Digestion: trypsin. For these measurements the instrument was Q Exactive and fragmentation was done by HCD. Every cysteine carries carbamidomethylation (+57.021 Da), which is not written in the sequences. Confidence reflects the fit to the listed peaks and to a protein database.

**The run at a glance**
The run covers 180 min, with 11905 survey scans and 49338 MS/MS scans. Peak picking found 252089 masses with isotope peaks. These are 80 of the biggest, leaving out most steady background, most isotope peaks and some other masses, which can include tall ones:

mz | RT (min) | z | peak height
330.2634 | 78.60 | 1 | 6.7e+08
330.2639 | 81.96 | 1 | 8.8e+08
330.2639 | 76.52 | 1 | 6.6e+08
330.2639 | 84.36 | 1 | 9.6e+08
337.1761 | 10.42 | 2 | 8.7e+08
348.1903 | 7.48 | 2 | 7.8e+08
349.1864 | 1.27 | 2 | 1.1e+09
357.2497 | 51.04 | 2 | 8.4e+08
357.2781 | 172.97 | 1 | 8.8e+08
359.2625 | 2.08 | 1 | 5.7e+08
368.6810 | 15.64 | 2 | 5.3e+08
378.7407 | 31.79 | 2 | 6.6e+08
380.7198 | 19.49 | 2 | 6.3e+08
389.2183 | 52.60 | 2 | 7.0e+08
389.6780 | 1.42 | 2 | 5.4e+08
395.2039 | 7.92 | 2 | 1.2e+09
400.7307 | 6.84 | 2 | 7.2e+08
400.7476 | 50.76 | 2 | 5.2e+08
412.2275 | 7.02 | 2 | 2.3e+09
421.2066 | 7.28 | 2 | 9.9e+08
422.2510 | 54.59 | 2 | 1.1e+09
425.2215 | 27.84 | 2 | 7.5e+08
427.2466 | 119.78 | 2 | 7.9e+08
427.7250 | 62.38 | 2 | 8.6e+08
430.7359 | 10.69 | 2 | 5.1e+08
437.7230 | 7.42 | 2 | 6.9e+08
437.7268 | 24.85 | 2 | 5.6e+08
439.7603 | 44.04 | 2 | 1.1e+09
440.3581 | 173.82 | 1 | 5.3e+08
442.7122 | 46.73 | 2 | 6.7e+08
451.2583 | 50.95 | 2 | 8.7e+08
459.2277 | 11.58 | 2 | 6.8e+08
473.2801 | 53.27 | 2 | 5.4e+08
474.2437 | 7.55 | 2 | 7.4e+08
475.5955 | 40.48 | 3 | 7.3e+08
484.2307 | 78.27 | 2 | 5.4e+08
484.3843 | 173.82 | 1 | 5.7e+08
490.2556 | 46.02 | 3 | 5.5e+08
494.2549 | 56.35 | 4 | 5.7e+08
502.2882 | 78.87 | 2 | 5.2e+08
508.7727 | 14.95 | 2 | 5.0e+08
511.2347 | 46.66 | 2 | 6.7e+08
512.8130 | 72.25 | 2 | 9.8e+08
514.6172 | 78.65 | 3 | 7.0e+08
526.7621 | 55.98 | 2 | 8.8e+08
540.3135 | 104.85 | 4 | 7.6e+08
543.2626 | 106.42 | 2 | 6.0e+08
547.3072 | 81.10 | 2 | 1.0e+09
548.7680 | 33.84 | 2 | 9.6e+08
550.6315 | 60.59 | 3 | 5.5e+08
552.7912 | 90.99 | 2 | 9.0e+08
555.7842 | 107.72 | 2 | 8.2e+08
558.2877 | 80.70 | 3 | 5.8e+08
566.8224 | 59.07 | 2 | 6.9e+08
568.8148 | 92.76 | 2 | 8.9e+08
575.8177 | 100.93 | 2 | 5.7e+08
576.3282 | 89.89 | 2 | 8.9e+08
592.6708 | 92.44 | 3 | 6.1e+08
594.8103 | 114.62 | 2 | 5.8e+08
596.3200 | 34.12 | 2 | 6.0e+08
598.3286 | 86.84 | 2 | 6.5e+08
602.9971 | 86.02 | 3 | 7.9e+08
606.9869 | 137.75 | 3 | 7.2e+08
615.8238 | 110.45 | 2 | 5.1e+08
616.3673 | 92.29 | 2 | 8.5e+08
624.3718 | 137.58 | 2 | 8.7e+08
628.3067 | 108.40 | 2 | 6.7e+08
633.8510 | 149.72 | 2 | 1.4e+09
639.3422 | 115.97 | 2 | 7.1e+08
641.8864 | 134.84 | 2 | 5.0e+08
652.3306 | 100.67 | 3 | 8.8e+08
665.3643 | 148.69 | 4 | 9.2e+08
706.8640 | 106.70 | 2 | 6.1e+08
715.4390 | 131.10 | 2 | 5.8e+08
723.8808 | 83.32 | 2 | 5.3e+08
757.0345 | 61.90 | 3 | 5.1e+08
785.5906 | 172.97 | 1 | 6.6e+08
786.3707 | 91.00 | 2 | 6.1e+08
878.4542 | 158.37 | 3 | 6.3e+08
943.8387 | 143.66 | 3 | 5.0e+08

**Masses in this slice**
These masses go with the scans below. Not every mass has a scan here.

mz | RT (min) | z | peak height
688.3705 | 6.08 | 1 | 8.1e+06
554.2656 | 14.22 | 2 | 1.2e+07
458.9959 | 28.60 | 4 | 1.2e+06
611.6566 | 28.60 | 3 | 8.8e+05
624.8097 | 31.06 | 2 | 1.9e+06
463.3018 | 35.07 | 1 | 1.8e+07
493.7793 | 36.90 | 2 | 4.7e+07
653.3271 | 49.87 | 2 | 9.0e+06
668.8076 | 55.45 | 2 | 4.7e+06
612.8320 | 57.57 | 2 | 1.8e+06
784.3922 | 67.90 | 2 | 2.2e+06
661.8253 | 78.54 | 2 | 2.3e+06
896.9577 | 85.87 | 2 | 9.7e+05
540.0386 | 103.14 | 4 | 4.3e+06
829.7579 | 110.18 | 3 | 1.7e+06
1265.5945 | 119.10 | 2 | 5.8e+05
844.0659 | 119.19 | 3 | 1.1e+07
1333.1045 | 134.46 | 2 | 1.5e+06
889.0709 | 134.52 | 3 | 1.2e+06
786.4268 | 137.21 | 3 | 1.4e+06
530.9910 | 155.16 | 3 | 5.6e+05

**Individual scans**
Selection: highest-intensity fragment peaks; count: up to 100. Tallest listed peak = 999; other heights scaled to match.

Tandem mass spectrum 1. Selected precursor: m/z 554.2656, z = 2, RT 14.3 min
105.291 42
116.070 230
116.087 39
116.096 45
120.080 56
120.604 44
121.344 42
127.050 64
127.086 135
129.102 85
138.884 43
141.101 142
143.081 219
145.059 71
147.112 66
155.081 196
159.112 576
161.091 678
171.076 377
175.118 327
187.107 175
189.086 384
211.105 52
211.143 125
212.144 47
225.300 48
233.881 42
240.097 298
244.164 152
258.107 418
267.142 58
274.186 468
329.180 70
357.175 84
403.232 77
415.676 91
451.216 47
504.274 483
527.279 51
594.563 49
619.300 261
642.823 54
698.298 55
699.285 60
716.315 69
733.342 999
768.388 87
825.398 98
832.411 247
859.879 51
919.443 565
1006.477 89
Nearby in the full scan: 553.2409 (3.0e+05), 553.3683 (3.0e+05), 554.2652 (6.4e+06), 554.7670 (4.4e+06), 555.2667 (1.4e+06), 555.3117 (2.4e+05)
Identified fragments:
* 159.112 = SV-CO internal
* 161.091 = a2
* 171.076 = b2-H2O
* 175.118 = y1
* 187.107 = SV internal
* 189.086 = b2
* 258.107 = b3-H2O
* 274.186 = y2
* 357.175 = b4-H2O
* 403.232 = y3
* 451.216 = y8-H2O++
* 504.274 = y4
* 619.300 = y5
* 716.315 = y6-NH3
* 733.342 = y6
* 832.411 = y7
* 919.443 = y8
* 1006.477 = y9
Plausible peptides:
* TSSVNDTEVR - firm

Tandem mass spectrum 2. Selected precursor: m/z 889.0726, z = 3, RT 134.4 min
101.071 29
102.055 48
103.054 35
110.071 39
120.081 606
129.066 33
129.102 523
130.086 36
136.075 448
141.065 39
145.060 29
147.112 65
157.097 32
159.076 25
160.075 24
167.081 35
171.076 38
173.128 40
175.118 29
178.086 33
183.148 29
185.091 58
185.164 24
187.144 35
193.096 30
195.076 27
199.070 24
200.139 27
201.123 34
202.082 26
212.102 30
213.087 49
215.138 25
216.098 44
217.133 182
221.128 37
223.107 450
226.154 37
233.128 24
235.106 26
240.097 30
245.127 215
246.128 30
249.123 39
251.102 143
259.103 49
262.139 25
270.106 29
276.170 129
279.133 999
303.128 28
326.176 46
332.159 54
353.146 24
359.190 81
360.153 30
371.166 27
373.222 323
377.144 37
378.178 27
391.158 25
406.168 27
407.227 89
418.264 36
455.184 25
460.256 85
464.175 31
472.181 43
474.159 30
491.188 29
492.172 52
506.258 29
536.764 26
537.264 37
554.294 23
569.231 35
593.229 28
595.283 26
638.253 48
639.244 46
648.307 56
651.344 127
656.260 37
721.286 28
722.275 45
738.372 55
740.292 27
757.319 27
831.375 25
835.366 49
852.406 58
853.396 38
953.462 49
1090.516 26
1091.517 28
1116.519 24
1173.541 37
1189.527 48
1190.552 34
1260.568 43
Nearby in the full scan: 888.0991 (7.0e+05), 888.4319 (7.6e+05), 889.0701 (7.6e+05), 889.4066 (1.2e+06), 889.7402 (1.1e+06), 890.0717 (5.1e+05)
Identified fragments:
* 102.055 = imm. E
* 120.081 = imm. F
* 136.075 = imm. Y
* 141.065 = GT-H2O internal
* 145.060 = SG internal
* 157.097 = SP-CO internal
* 159.076 = GT internal
* 167.081 = SP-H2O internal
* 185.091 = SP internal
* 187.144 = TI-CO internal
* 202.082 = NS internal
* 215.138 = TI internal
* 216.098 = TN internal
* 217.133 = PF-CO internal
* 221.128 = FT-CO internal
* 223.107 = a2
* 226.154 = KP internal
* 235.106 = FS internal
* 245.127 = PF internal
* 249.123 = FT internal
* 251.102 = b2
* 259.103 = SGN internal
* 276.170 = FK internal
* 279.133 = y2
* 303.128 = TNS internal
* 326.176 = y5++
* 332.159 = SPF internal
* 373.222 = PFK internal
* 377.144 = b4-H2O
* 406.168 = SGNF internal
* 407.227 = y3
* 491.188 = b5-H2O
* 492.172 = b5-NH3
* 537.264 = y4-NH3
* 554.294 = y4
* 638.253 = b6-H2O
* 639.244 = b6-NH3
* 651.344 = y5
* 656.260 = b6
* 738.372 = y6
* 740.292 = b7-NH3
* 757.319 = b7
* 852.406 = y7
* 953.462 = y8
* 1116.519 = y9
* 1173.541 = y10
* 1260.568 = y11
Plausible peptides:
* SYSGNFTIGTETFSGYTNSPFKPY - firm

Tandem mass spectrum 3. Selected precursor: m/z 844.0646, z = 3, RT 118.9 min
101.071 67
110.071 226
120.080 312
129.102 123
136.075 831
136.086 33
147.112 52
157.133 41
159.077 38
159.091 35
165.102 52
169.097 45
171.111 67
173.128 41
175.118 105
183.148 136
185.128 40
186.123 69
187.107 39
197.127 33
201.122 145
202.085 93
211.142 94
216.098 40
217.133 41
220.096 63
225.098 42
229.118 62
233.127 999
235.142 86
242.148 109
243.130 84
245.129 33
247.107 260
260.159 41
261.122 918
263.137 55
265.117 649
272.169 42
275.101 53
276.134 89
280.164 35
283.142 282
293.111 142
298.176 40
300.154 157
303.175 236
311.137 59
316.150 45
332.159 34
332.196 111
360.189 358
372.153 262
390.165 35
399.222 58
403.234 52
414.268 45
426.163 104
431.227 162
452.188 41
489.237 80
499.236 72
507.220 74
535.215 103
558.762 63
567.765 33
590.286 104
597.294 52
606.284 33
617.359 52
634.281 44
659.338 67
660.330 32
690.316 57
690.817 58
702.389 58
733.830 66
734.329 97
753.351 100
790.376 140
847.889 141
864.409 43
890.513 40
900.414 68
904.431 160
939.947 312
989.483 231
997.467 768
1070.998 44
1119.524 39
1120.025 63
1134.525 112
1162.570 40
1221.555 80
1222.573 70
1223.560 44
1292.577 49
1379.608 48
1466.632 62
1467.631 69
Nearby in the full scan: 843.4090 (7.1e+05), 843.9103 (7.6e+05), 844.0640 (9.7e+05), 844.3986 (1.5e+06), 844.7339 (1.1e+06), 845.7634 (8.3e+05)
Identified fragments:
* 101.071 = imm. Q
* 110.071 = imm. H
* 120.080 = imm. F
* 136.075 = imm. Y
* 157.133 = AL-CO internal
* 159.077 = SA internal
* 171.111 = VA internal
* 173.128 = IS-CO internal
* 175.118 = y1
* 185.128 = AL internal
* 201.122 = IS internal
* 217.133 = PF-CO internal
* 225.098 = SH internal
* 229.118 = LD internal
* 233.127 = YP-CO internal
* 235.142 = YV-CO internal
* 245.129 = PF internal
* 261.122 = YP internal
* 263.137 = YV internal
* 265.117 = a2
* 275.101 = b2-H2O
* 283.142 = FY-CO internal
* 293.111 = b2
* 300.154 = ALD internal
* 303.175 = y2
* 311.137 = FY internal
* 316.150 = DIS internal
* 360.189 = PYV internal
* 372.153 = b3-H2O
* 390.165 = b3
* 399.222 = VALD internal
* 431.227 = PYVA internal
* 489.237 = y4
* 499.236 = y8++
* 535.215 = b4-H2O
* 558.762 = y9-H2O++
* 567.765 = y9++
* 590.286 = y5
* 634.281 = b5-H2O
* 659.338 = PYVALD internal
* 690.316 = y12++
* 690.817 = y12++ 13C
* 733.830 = y13++
* 734.329 = y13++ 13C
* 753.351 = y6
* 790.376 = y14++
* 847.889 = y15++
* 900.414 = y7
* 904.431 = y16++
* 939.947 = y17++
* 989.483 = y18++
* 997.467 = y8
* 1119.524 = y20++
* 1120.025 = y20++ 13C
* 1134.525 = y9
* 1221.555 = y10
* 1292.577 = y11
* 1379.608 = y12
Plausible peptides:
* EYPYVALDISSASHPFYTGEQR - firm

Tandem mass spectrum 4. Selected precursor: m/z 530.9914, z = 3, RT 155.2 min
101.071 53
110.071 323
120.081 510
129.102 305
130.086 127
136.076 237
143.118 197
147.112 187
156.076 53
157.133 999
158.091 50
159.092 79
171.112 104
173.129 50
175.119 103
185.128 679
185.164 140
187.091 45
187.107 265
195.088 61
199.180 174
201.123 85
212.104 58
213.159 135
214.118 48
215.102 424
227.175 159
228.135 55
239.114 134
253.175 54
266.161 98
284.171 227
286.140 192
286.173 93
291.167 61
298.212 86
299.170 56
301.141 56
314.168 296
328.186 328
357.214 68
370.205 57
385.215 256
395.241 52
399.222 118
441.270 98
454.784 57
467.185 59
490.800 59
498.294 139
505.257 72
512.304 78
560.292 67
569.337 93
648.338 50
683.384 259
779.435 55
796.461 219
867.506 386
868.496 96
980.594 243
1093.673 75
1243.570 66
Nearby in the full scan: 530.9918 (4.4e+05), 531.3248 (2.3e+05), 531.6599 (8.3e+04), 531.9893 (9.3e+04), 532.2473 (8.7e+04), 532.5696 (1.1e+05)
Identified fragments:
* 110.071 = imm. H
* 129.102 = y1-H2O
* 130.086 = y1-NH3
* 143.118 = AV-CO internal
* 147.112 = y1
* 157.133 = a2
* 171.112 = AV internal
* 185.128 = b2
* 185.164 = VL-CO internal
* 187.107 = VD-CO internal
* 199.180 = LL-CO internal
* 213.159 = VL internal
* 215.102 = VD internal
* 227.175 = LL internal
* 228.135 = LN internal
* 239.114 = TH internal
* 266.161 = y2-H2O
* 284.171 = y2
* 286.140 = AVD internal
* 286.173 = ALT internal
* 298.212 = LLA internal
* 299.170 = ALN internal
* 314.168 = VDV internal
* 328.186 = DVL internal
* 370.205 = ALNA internal
* 385.215 = y3
* 399.222 = b4
* 441.270 = DVLL internal
* 490.800 = y9++
* 498.294 = b5
* 569.337 = y5
* 683.384 = y6
* 779.435 = y7-NH3
* 796.461 = y7
* 867.506 = y8
* 980.594 = y9
* 1093.673 = b11
Plausible peptides:
* LAVDVLLALNALTHK - firm

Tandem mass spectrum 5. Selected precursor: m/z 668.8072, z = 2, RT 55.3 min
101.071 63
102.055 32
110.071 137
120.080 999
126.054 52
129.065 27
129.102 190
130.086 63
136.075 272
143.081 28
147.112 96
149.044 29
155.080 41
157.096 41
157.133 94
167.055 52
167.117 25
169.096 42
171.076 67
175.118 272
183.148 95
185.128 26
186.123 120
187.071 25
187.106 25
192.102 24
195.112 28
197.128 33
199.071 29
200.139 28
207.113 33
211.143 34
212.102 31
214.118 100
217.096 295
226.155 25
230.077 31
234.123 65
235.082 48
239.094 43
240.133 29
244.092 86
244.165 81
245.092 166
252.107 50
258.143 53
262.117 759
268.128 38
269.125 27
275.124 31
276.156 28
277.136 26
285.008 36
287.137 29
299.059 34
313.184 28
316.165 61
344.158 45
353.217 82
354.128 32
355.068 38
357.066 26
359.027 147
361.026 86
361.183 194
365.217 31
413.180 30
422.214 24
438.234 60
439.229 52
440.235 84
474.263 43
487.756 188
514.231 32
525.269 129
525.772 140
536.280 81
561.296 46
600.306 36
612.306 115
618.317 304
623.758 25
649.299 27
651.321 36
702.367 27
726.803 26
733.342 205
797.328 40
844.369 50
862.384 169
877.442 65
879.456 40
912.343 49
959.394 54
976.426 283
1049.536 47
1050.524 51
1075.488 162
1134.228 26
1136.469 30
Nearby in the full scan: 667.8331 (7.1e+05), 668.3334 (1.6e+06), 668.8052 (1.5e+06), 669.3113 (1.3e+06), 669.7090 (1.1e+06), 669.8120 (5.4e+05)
Identified fragments:
* 102.055 = imm. E
* 120.080 = imm. F
* 175.118 = y1
* 186.123 = NV-CO internal
* 187.071 = GE internal
* 214.118 = NV internal
* 234.123 = a2
* 240.133 = GSI-H2O internal
* 244.092 = NE internal
* 245.092 = b2-NH3
* 258.143 = GSI internal
* 262.117 = b2
* 287.137 = y2-NH3
* 344.158 = b3-NH3
* 361.183 = b3
* 474.263 = y4
* 561.296 = y5
* 600.306 = y6-H2O
* 618.317 = y6
* 733.342 = y7
* 844.369 = y8-H2O
* 862.384 = y8
* 959.394 = b9-NH3
* 976.426 = b9
* 1075.488 = y10
Plausible peptides:
* FNVNEDGSIGER - firm

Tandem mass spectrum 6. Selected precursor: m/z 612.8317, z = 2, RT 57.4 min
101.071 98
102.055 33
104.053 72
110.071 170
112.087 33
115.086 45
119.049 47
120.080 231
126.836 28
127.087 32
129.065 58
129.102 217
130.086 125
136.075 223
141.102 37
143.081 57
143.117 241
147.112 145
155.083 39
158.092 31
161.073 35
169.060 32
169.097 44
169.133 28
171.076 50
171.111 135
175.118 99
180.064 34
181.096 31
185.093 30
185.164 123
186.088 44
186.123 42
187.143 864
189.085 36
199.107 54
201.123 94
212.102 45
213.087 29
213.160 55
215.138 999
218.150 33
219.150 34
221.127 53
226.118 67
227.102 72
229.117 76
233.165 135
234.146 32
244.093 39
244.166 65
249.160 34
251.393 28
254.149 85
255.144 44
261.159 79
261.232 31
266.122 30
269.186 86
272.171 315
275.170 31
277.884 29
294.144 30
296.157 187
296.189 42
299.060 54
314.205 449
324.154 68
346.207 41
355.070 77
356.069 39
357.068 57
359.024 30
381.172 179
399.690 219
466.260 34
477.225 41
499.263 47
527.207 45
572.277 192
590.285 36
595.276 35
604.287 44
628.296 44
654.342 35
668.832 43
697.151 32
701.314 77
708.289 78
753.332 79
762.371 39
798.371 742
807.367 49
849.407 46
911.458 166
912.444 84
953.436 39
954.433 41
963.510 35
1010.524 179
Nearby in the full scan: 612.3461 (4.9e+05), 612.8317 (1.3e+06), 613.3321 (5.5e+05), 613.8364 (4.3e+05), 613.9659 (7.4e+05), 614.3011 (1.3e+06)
Identified fragments:
* 102.055 = imm. E
* 112.087 = imm. R-NH3
* 158.092 = y1-NH3
* 175.118 = y1
* 185.164 = IV-CO internal
* 187.143 = a2
* 199.107 = PE-CO internal
* 213.160 = IV internal
* 215.138 = b2
* 227.102 = PE internal
* 244.093 = NE internal
* 255.144 = y2-NH3
* 272.171 = y2
* 314.205 = b3
* 399.690 = y7++
* 527.207 = PEGNE internal
* 572.277 = y5
* 701.314 = y6
* 798.371 = y7
* 911.458 = y8
* 1010.524 = y9
Plausible peptides:
* TIVLPEGNEPR - firm

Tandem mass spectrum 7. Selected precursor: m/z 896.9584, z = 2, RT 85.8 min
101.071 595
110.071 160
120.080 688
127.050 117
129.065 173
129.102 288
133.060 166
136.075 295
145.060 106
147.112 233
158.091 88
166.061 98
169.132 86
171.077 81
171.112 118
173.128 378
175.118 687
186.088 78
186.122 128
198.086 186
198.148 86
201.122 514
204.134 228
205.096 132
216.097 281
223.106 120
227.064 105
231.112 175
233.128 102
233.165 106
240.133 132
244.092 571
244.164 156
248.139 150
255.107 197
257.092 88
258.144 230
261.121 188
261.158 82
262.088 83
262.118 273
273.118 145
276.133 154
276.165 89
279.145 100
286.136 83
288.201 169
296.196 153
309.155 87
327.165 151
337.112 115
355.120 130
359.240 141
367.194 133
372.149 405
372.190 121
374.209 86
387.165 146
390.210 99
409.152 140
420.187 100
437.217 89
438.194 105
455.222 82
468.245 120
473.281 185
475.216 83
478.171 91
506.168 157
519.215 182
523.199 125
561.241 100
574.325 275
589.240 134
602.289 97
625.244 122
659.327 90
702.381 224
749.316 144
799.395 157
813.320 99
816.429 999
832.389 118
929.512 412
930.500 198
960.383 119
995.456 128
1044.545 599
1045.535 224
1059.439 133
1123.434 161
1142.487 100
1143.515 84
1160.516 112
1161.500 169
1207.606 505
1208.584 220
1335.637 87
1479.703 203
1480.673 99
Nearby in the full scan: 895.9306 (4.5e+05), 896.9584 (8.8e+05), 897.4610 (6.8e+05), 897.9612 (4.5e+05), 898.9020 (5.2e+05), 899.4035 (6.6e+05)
Identified fragments:
* 101.071 = imm. Q
* 136.075 = imm. Y
* 158.091 = y1-NH3
* 173.128 = a2
* 175.118 = y1
* 201.122 = b2
* 240.133 = SIG-H2O internal
* 255.107 = GSQ-H2O internal
* 258.144 = SIG internal
* 273.118 = GSQ internal
* 288.201 = y2
* 296.196 = b3-H2O
* 359.240 = y3
* 473.281 = y4
* 574.325 = y5
* 659.327 = y11-H2O++
* 702.381 = y6
* 799.395 = y7-NH3
* 816.429 = y7
* 929.512 = y8
* 1044.545 = y9
* 1207.606 = y10
* 1479.703 = y13
Plausible peptides:
* LSIGSQYDINQTNAIR - firm

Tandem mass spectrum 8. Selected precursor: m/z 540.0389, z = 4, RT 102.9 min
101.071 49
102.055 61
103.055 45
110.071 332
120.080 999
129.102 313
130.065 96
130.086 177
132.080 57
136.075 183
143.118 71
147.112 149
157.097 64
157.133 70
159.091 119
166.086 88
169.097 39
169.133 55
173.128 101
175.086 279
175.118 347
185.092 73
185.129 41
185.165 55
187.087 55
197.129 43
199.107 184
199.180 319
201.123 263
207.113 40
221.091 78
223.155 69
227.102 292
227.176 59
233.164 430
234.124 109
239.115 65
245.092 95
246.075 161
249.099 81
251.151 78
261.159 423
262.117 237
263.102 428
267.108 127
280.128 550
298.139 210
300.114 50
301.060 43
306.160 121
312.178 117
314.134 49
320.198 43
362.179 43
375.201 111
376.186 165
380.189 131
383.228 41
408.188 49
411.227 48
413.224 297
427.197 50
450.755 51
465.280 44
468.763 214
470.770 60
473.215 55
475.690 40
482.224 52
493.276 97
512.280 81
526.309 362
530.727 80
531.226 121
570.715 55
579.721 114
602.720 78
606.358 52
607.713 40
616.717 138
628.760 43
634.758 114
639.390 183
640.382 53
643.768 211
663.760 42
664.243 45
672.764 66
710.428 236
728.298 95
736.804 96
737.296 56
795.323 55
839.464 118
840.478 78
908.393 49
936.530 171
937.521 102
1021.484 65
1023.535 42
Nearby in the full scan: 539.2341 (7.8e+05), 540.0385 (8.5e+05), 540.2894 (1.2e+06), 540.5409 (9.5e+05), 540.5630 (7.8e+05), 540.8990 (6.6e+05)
Identified fragments:
* 102.055 = imm. E
* 110.071 = imm. H
* 175.118 = y1
* 199.180 = a2
* 207.113 = y3++
* 227.176 = b2
* 280.128 = PEA-H2O internal
* 298.139 = PEA internal
* 312.178 = y2
* 314.134 = SPE internal
* 320.198 = y5++
* 362.179 = LEH-H2O internal
* 380.189 = LEH internal
* 413.224 = y3
* 465.280 = a4
* 468.763 = y8++
* 493.276 = b4
* 512.280 = y9++
* 526.309 = y4
* 606.358 = b5
* 639.390 = y5
* 710.428 = y6
* 839.464 = y7
* 936.530 = y8
* 1021.484 = b9
Plausible peptides:
* LLEHIENGDLSPEAIITHR - firm

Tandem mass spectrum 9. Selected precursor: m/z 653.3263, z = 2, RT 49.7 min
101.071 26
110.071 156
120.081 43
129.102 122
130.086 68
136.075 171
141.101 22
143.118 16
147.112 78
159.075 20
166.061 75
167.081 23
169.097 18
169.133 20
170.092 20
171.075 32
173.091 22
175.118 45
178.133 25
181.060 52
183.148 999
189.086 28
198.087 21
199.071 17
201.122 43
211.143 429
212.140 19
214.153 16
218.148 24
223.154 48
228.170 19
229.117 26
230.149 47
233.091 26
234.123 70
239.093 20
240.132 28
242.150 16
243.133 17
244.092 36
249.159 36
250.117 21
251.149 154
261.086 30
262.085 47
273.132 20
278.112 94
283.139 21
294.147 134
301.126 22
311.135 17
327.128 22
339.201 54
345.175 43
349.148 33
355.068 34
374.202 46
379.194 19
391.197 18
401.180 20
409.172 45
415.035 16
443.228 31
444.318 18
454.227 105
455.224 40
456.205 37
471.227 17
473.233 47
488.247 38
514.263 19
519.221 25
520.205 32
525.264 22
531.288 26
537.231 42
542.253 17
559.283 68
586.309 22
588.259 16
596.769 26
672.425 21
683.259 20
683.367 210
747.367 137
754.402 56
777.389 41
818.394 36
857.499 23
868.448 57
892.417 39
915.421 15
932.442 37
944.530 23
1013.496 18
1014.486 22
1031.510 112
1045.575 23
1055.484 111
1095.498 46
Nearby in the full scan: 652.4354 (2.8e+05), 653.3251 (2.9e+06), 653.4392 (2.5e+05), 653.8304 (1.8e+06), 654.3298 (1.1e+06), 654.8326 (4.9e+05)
Identified fragments:
* 101.071 = imm. Q
* 129.102 = y1-H2O
* 130.086 = y1-NH3
* 136.075 = imm. Y
* 141.101 = AP-CO internal
* 147.112 = y1
* 169.097 = AP internal
* 183.148 = a2
* 211.143 = b2
* 214.153 = IQ-CO internal
* 230.149 = y2-CH4SO
* 242.150 = IQ internal
* 244.092 = QD internal
* 250.117 = YN-CO internal
* 278.112 = YN internal
* 283.139 = NAP internal
* 294.147 = y2
* 339.201 = PIQ internal
* 345.175 = y3-CH4SO
* 349.148 = YNA internal
* 374.202 = b3
* 391.197 = IYN internal
* 409.172 = y3
* 454.227 = PIQD internal
* 471.227 = b4-NH3
* 473.233 = y4-CH4SO
* 488.247 = b4
* 519.221 = y4-H2O
* 520.205 = y4-NH3
* 531.288 = a5
* 537.231 = y4
* 542.253 = b5-NH3
* 559.283 = b5
* 683.367 = y6-CH4SO
* 747.367 = y6
* 754.402 = y7-CH4SO
* 818.394 = y7
* 868.448 = y8-CH4SO
* 915.421 = y8-NH3
* 932.442 = y8
* 1031.510 = y9-CH4SO
* 1095.498 = y9
Plausible peptides:
* PIYNAPIQDM[Oxidation]K - firm

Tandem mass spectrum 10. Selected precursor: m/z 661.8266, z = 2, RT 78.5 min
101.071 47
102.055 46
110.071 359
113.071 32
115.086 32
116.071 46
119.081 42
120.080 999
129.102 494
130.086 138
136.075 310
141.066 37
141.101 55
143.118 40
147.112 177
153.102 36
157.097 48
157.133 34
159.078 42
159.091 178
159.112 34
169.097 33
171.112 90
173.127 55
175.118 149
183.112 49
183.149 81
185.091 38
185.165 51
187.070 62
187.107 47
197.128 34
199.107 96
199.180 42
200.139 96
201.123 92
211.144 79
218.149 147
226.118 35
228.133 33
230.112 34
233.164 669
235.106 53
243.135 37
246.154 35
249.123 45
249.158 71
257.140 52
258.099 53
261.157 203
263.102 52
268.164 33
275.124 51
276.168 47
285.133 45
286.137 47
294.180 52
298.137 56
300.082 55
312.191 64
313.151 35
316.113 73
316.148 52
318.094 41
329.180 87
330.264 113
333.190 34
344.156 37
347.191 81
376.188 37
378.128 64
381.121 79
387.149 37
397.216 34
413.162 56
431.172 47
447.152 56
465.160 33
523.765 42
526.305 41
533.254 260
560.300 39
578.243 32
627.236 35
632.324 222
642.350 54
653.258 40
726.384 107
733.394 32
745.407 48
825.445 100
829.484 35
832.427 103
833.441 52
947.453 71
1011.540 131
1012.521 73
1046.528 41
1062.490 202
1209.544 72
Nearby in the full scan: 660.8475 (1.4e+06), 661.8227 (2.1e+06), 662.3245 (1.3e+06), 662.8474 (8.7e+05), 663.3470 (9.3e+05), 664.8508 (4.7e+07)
Identified fragments:
* 102.055 = imm. E
* 120.080 = imm. F
* 129.102 = y1-H2O
* 130.086 = y1-NH3
* 147.112 = y1
* 200.139 = y2-H2O
* 201.123 = y2-NH3
* 218.149 = y2
* 233.164 = a2
* 261.157 = b2
* 286.137 = VGE internal
* 298.137 = DSI-H2O internal
* 300.082 = DDS-H2O internal
* 316.113 = GEE internal
* 316.148 = DSI internal
* 318.094 = DDS internal
* 329.180 = y3-H2O
* 347.191 = y3
* 376.188 = b3
* 378.128 = FDD internal
* 387.149 = GEEA internal
* 431.172 = DDSI internal
* 465.160 = FDDS internal
* 533.254 = y5
* 578.243 = b5
* 632.324 = y6
* 745.407 = y7
* 832.427 = y8
* 947.453 = y9
* 1062.490 = y10
* 1209.544 = y11
Plausible peptides:
* IFDDSIVGEEAK - firm

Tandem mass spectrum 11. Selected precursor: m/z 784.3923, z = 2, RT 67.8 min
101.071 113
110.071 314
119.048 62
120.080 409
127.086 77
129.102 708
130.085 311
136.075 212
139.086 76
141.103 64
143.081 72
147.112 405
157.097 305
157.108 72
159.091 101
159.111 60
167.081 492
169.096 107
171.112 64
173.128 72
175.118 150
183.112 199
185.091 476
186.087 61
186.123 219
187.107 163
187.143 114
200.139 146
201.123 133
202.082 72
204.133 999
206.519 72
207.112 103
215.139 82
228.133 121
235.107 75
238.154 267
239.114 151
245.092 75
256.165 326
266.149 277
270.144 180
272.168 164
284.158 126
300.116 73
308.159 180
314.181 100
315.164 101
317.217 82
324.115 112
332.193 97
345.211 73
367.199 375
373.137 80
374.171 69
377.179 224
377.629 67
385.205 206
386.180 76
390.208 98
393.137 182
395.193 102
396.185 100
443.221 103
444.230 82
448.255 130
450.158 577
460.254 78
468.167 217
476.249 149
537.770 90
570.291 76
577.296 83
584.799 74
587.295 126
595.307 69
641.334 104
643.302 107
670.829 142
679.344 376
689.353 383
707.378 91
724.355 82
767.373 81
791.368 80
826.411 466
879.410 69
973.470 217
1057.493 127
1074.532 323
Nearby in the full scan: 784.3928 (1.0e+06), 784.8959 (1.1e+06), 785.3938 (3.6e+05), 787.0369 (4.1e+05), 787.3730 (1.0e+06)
Identified fragments:
* 101.071 = imm. Q
* 110.071 = imm. H
* 120.080 = imm. F
* 129.102 = y1-H2O
* 130.085 = y1-NH3
* 147.112 = y1
* 157.097 = PS-CO internal
* 167.081 = PS-H2O internal
* 173.128 = VT-CO internal
* 183.112 = a2
* 185.091 = PS internal
* 186.087 = QG internal
* 186.123 = y2-H2O
* 187.107 = y2-NH3
* 201.123 = VT internal
* 204.133 = y2
* 239.114 = HT internal
* 266.149 = VPS-H2O internal
* 284.158 = VPS internal
* 308.159 = b3
* 314.181 = y3-H2O
* 315.164 = y3-NH3
* 332.193 = y3
* 367.199 = a4
* 377.179 = b4-H2O
* 385.205 = PSVT internal
* 386.180 = TFH internal
* 395.193 = b4
* 443.221 = y4-NH3
* 460.254 = y4
* 476.249 = b5-H2O
* 537.770 = y9++
* 577.296 = b6-H2O
* 587.295 = y10++
* 595.307 = b6
* 670.829 = y12-NH3++
* 679.344 = y12++
* 689.353 = y6
* 724.355 = b7-H2O
* 826.411 = y7
* 973.470 = y8
* 1057.493 = y9-NH3
* 1074.532 = y9
Plausible peptides:
* [Gln->pyro-Glu]-QVPSVTFHTQQQGK - firm

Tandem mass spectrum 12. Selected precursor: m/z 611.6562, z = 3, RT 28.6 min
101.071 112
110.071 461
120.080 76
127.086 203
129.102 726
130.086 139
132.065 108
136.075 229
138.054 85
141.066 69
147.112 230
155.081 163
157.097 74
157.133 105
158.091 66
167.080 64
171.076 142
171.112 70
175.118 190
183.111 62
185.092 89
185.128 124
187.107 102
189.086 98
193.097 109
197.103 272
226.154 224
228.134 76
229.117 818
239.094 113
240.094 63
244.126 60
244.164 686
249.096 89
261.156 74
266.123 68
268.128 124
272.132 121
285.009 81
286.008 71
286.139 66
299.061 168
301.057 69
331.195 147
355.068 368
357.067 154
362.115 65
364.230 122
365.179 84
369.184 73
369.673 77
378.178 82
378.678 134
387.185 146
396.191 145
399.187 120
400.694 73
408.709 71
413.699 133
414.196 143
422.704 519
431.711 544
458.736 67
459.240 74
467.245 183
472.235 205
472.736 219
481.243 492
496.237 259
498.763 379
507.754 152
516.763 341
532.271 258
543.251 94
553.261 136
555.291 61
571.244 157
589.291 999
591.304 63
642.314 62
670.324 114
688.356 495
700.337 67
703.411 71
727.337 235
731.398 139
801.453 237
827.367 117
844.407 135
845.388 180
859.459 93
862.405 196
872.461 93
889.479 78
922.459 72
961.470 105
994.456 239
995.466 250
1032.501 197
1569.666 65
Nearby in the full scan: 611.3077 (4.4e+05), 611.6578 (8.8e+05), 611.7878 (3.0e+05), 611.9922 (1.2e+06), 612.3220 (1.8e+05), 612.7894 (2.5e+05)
Identified fragments:
* 101.071 = a1
* 110.071 = imm. H
* 129.102 = y1-H2O
* 130.086 = y1-NH3
* 147.112 = y1
* 157.097 = y3-H2O++
* 157.133 = AL-CO internal
* 167.080 = SP-H2O internal
* 171.076 = TS-H2O internal
* 171.112 = AV internal
* 185.092 = SP internal
* 185.128 = AL internal
* 189.086 = TS internal
* 226.154 = y2-H2O
* 228.134 = b2
* 244.164 = y2
* 286.139 = y7-H2O++
* 331.195 = y3
* 387.185 = b7-H2O++
* 396.191 = b7++
* 422.704 = b8-H2O++
* 431.711 = b8++
* 472.235 = b9-H2O++
* 472.736 = b9-NH3++
* 481.243 = b9++
* 507.754 = b10-H2O++
* 516.763 = b10++
* 532.271 = y6
* 589.291 = y7
* 688.356 = y8
* 801.453 = y9
* 844.407 = b8-H2O
* 845.388 = b8-NH3
* 862.405 = b8
* 961.470 = b9
* 1032.501 = b10
Plausible peptides:
* QVHHTTSAVALVGGGSSPK - firm

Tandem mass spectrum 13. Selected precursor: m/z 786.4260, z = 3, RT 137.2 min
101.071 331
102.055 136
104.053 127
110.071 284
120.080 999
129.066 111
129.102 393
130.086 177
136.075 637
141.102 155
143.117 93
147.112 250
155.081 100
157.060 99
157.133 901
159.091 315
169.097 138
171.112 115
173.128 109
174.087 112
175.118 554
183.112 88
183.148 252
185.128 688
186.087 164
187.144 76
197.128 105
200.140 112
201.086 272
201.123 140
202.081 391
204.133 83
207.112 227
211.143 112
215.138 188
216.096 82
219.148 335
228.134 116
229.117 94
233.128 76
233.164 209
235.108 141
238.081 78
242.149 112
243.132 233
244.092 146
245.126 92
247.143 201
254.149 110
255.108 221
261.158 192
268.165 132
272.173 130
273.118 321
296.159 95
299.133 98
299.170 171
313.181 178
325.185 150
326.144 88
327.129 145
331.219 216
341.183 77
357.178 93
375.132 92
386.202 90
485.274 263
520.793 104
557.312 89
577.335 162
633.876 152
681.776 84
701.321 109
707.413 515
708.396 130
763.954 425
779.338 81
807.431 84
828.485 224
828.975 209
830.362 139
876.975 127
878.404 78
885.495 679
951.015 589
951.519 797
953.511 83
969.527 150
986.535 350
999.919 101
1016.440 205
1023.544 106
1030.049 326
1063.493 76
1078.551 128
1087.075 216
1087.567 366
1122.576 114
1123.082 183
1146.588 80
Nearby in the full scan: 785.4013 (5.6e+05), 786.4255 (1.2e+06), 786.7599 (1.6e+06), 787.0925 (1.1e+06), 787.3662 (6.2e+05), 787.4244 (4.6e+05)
Identified fragments:
* 102.055 = imm. E
* 104.053 = imm. M
* 120.080 = imm. F
* 141.102 = AP-CO internal
* 157.133 = a2
* 169.097 = AP internal
* 174.087 = NS-CO internal
* 175.118 = y1
* 183.148 = LP-CO internal
* 185.128 = b2
* 186.087 = AN internal
* 187.144 = TL-CO internal
* 197.128 = TL-H2O internal
* 202.081 = NS internal
* 211.143 = LP internal
* 215.138 = TL internal
* 216.096 = NE-CO internal
* 233.164 = IF-CO internal
* 243.132 = EI internal
* 244.092 = NE internal
* 255.108 = ANS-H2O internal
* 261.158 = IF internal
* 273.118 = ANS internal
* 299.170 = b3
* 331.219 = y2
* 357.178 = NEI internal
* 375.132 = MNE internal
* 386.202 = b4
* 485.274 = y8++
* 520.793 = y9++
* 557.312 = y4
* 577.335 = y10++
* 633.876 = y11++
* 707.413 = y12++
* 763.954 = y13++
* 876.975 = y15-NH3++
* 885.495 = y15++
* 951.015 = y16++
* 951.519 = y16++ 13C
* 986.535 = y17++
* 1023.544 = y9-NH3
* 1030.049 = y18++
* 1078.551 = y19-NH3++
* 1087.075 = y19++
* 1122.576 = y20++
* 1123.082 = y20++ 13C
Plausible peptides:
* LANSAMNEIFLLAPTTLPERR - firm

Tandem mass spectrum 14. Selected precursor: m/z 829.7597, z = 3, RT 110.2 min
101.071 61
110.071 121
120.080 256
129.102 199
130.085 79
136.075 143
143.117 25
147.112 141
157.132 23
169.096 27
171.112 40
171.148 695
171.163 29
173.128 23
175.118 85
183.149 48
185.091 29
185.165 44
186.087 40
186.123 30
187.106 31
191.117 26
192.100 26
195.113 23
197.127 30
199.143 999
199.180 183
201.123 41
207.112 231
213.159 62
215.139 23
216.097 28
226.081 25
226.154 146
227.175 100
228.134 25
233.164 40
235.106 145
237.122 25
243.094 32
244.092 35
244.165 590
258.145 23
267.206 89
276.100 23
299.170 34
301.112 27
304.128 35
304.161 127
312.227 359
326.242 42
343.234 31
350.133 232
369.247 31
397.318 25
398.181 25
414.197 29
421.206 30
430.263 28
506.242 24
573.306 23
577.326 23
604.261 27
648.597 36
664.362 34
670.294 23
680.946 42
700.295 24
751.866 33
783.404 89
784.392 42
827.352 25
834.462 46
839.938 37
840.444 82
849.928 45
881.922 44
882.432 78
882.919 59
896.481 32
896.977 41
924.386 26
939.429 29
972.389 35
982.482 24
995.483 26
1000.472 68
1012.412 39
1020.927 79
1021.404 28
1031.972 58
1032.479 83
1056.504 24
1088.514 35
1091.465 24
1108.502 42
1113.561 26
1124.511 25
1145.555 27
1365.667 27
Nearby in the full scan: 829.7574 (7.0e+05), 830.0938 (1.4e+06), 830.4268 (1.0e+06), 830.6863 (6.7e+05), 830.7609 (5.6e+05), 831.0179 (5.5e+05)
Identified fragments:
* 101.071 = imm. Q
* 110.071 = imm. H
* 120.080 = imm. F
* 129.102 = y1-H2O
* 130.085 = y1-NH3
* 136.075 = imm. Y
* 143.117 = LG-CO internal
* 147.112 = y1
* 169.096 = SV-H2O internal
* 171.112 = LG internal
* 171.148 = a2
* 173.128 = LS-CO internal
* 185.165 = VI-CO internal
* 186.087 = GQ internal
* 187.106 = SV internal
* 197.127 = VP internal
* 199.143 = b2
* 199.180 = IL-CO internal
* 201.123 = LS internal
* 207.112 = SF-CO internal
* 213.159 = VI internal
* 216.097 = QD-CO internal
* 226.154 = y2-H2O
* 227.175 = IL internal
* 235.106 = SF internal
* 244.092 = QD internal
* 244.165 = y2
* 276.100 = AM[Oxidation]G internal
* 299.170 = LGQ internal
* 301.112 = GQD internal
* 312.227 = b3
* 326.242 = VIL internal
* 343.234 = y3
* 398.181 = PYH internal
* 421.206 = SFSV internal
* 430.263 = y4
* 577.326 = y5
* 664.362 = y6
* 751.866 = y15++
* 834.462 = y8
* 849.928 = y17-CH4SO++
* 881.922 = y17++
* 939.429 = y18++
* 1031.972 = y20++
* 1032.479 = y20++ 13C
* 1088.514 = y21++
* 1113.561 = b22-H2O++
* 1365.667 = y14
Plausible peptides:
* VVILGQDPYHGAGQAM[Oxidation]GLSFSVPK - firm

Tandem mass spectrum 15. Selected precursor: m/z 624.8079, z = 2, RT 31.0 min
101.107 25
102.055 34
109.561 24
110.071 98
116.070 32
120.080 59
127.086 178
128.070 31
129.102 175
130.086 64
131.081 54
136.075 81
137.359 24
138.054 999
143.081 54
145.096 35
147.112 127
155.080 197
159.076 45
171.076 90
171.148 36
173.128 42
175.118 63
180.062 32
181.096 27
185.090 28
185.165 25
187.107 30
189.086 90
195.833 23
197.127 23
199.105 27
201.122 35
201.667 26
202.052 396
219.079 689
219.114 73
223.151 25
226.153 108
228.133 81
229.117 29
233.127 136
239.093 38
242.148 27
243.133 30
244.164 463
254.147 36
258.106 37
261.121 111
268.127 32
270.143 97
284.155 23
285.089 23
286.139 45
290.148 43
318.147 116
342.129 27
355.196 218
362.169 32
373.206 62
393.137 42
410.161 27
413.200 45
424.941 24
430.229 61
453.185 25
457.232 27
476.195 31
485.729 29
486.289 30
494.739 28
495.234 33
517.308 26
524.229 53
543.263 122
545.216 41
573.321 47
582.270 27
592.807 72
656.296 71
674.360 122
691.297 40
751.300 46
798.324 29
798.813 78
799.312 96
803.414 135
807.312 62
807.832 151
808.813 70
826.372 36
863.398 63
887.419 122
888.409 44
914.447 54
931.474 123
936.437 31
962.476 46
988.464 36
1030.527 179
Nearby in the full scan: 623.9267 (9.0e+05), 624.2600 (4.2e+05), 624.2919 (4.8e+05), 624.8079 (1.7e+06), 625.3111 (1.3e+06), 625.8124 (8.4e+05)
Identified fragments:
* 101.107 = imm. K
* 102.055 = imm. E
* 129.102 = y1-H2O
* 130.086 = y1-NH3
* 147.112 = y1
* 155.080 = b2-CH4SO
* 219.079 = b2
* 226.153 = y2-H2O
* 244.164 = y2
* 254.147 = b3-CH4SO
* 290.148 = a3
* 318.147 = b3
* 355.196 = y3-H2O
* 373.206 = y3
* 457.232 = y8-H2O++
* 486.289 = y4
* 573.321 = y5
* 592.807 = prec-CH4SO++
* 803.414 = y7
* 914.447 = y8-NH3
* 931.474 = y8
* 1030.527 = y9
Plausible peptides:
* AM[Oxidation]VQETSIEPK - firm

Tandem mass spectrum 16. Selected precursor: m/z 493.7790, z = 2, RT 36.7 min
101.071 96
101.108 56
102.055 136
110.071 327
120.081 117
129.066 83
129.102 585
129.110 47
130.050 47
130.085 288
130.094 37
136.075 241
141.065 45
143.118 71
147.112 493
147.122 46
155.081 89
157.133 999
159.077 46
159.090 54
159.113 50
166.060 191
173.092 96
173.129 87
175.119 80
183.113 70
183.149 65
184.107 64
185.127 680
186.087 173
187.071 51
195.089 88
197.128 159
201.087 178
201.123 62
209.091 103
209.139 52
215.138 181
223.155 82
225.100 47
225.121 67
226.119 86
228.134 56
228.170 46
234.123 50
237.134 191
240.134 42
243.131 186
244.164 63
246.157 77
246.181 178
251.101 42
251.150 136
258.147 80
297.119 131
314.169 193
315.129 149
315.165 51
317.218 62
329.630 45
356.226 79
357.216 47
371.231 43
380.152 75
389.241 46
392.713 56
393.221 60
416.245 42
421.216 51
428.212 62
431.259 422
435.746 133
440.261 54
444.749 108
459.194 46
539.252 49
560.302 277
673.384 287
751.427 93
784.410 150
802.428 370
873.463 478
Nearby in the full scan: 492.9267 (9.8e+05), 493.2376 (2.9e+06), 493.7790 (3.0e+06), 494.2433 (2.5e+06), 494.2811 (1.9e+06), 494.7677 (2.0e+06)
Identified fragments:
* 101.071 = imm. Q
* 101.108 = imm. K
* 102.055 = imm. E
* 129.102 = y1-H2O
* 130.085 = y1-NH3
* 147.112 = y1
* 157.133 = a2
* 159.077 = EG-CO internal
* 173.092 = AE-CO internal
* 185.127 = b2
* 186.087 = GQ internal
* 187.071 = EG internal
* 201.087 = AE internal
* 215.138 = EL-CO internal
* 225.121 = EL-H2O internal
* 228.134 = QV internal
* 228.170 = y2-H2O
* 243.131 = EL internal
* 246.181 = y2
* 297.119 = EGQ-H2O internal
* 314.169 = b3
* 315.129 = EGQ internal
* 356.226 = y3-H2O
* 357.216 = y3-NH3
* 392.713 = y7-H2O++
* 428.212 = LEGQ internal
* 431.259 = y4
* 560.302 = y5
* 673.384 = y6
* 784.410 = y7-H2O
* 802.428 = y7
* 873.463 = y8
Plausible peptides:
* IAELEGQVK - firm

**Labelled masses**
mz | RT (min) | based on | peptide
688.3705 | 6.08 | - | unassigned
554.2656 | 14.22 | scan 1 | TSSVNDTEVR
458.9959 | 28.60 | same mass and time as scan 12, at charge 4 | QVHHTTSAVALVGGGSSPK
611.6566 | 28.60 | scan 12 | QVHHTTSAVALVGGGSSPK
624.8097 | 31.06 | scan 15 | AM[Oxidation]VQETSIEPK
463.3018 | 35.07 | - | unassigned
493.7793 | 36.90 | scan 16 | IAELEGQVK
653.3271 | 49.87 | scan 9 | PIYNAPIQDM[Oxidation]K
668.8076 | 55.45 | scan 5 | FNVNEDGSIGER
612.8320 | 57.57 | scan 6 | TIVLPEGNEPR
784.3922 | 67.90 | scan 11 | [Gln->pyro-Glu]-QVPSVTFHTQQQGK
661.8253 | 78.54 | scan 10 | IFDDSIVGEEAK
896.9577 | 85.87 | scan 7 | LSIGSQYDINQTNAIR
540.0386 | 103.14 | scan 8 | LLEHIENGDLSPEAIITHR
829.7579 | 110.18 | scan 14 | VVILGQDPYHGAGQAM[Oxidation]GLSFSVPK
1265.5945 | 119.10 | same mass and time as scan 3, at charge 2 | EYPYVALDISSASHPFYTGEQR
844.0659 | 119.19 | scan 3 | EYPYVALDISSASHPFYTGEQR
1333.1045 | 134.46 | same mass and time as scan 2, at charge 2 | SYSGNFTIGTETFSGYTNSPFKPY
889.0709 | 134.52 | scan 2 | SYSGNFTIGTETFSGYTNSPFKPY
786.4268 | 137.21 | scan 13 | LANSAMNEIFLLAPTTLPERR
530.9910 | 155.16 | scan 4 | LAVDVLLALNALTHK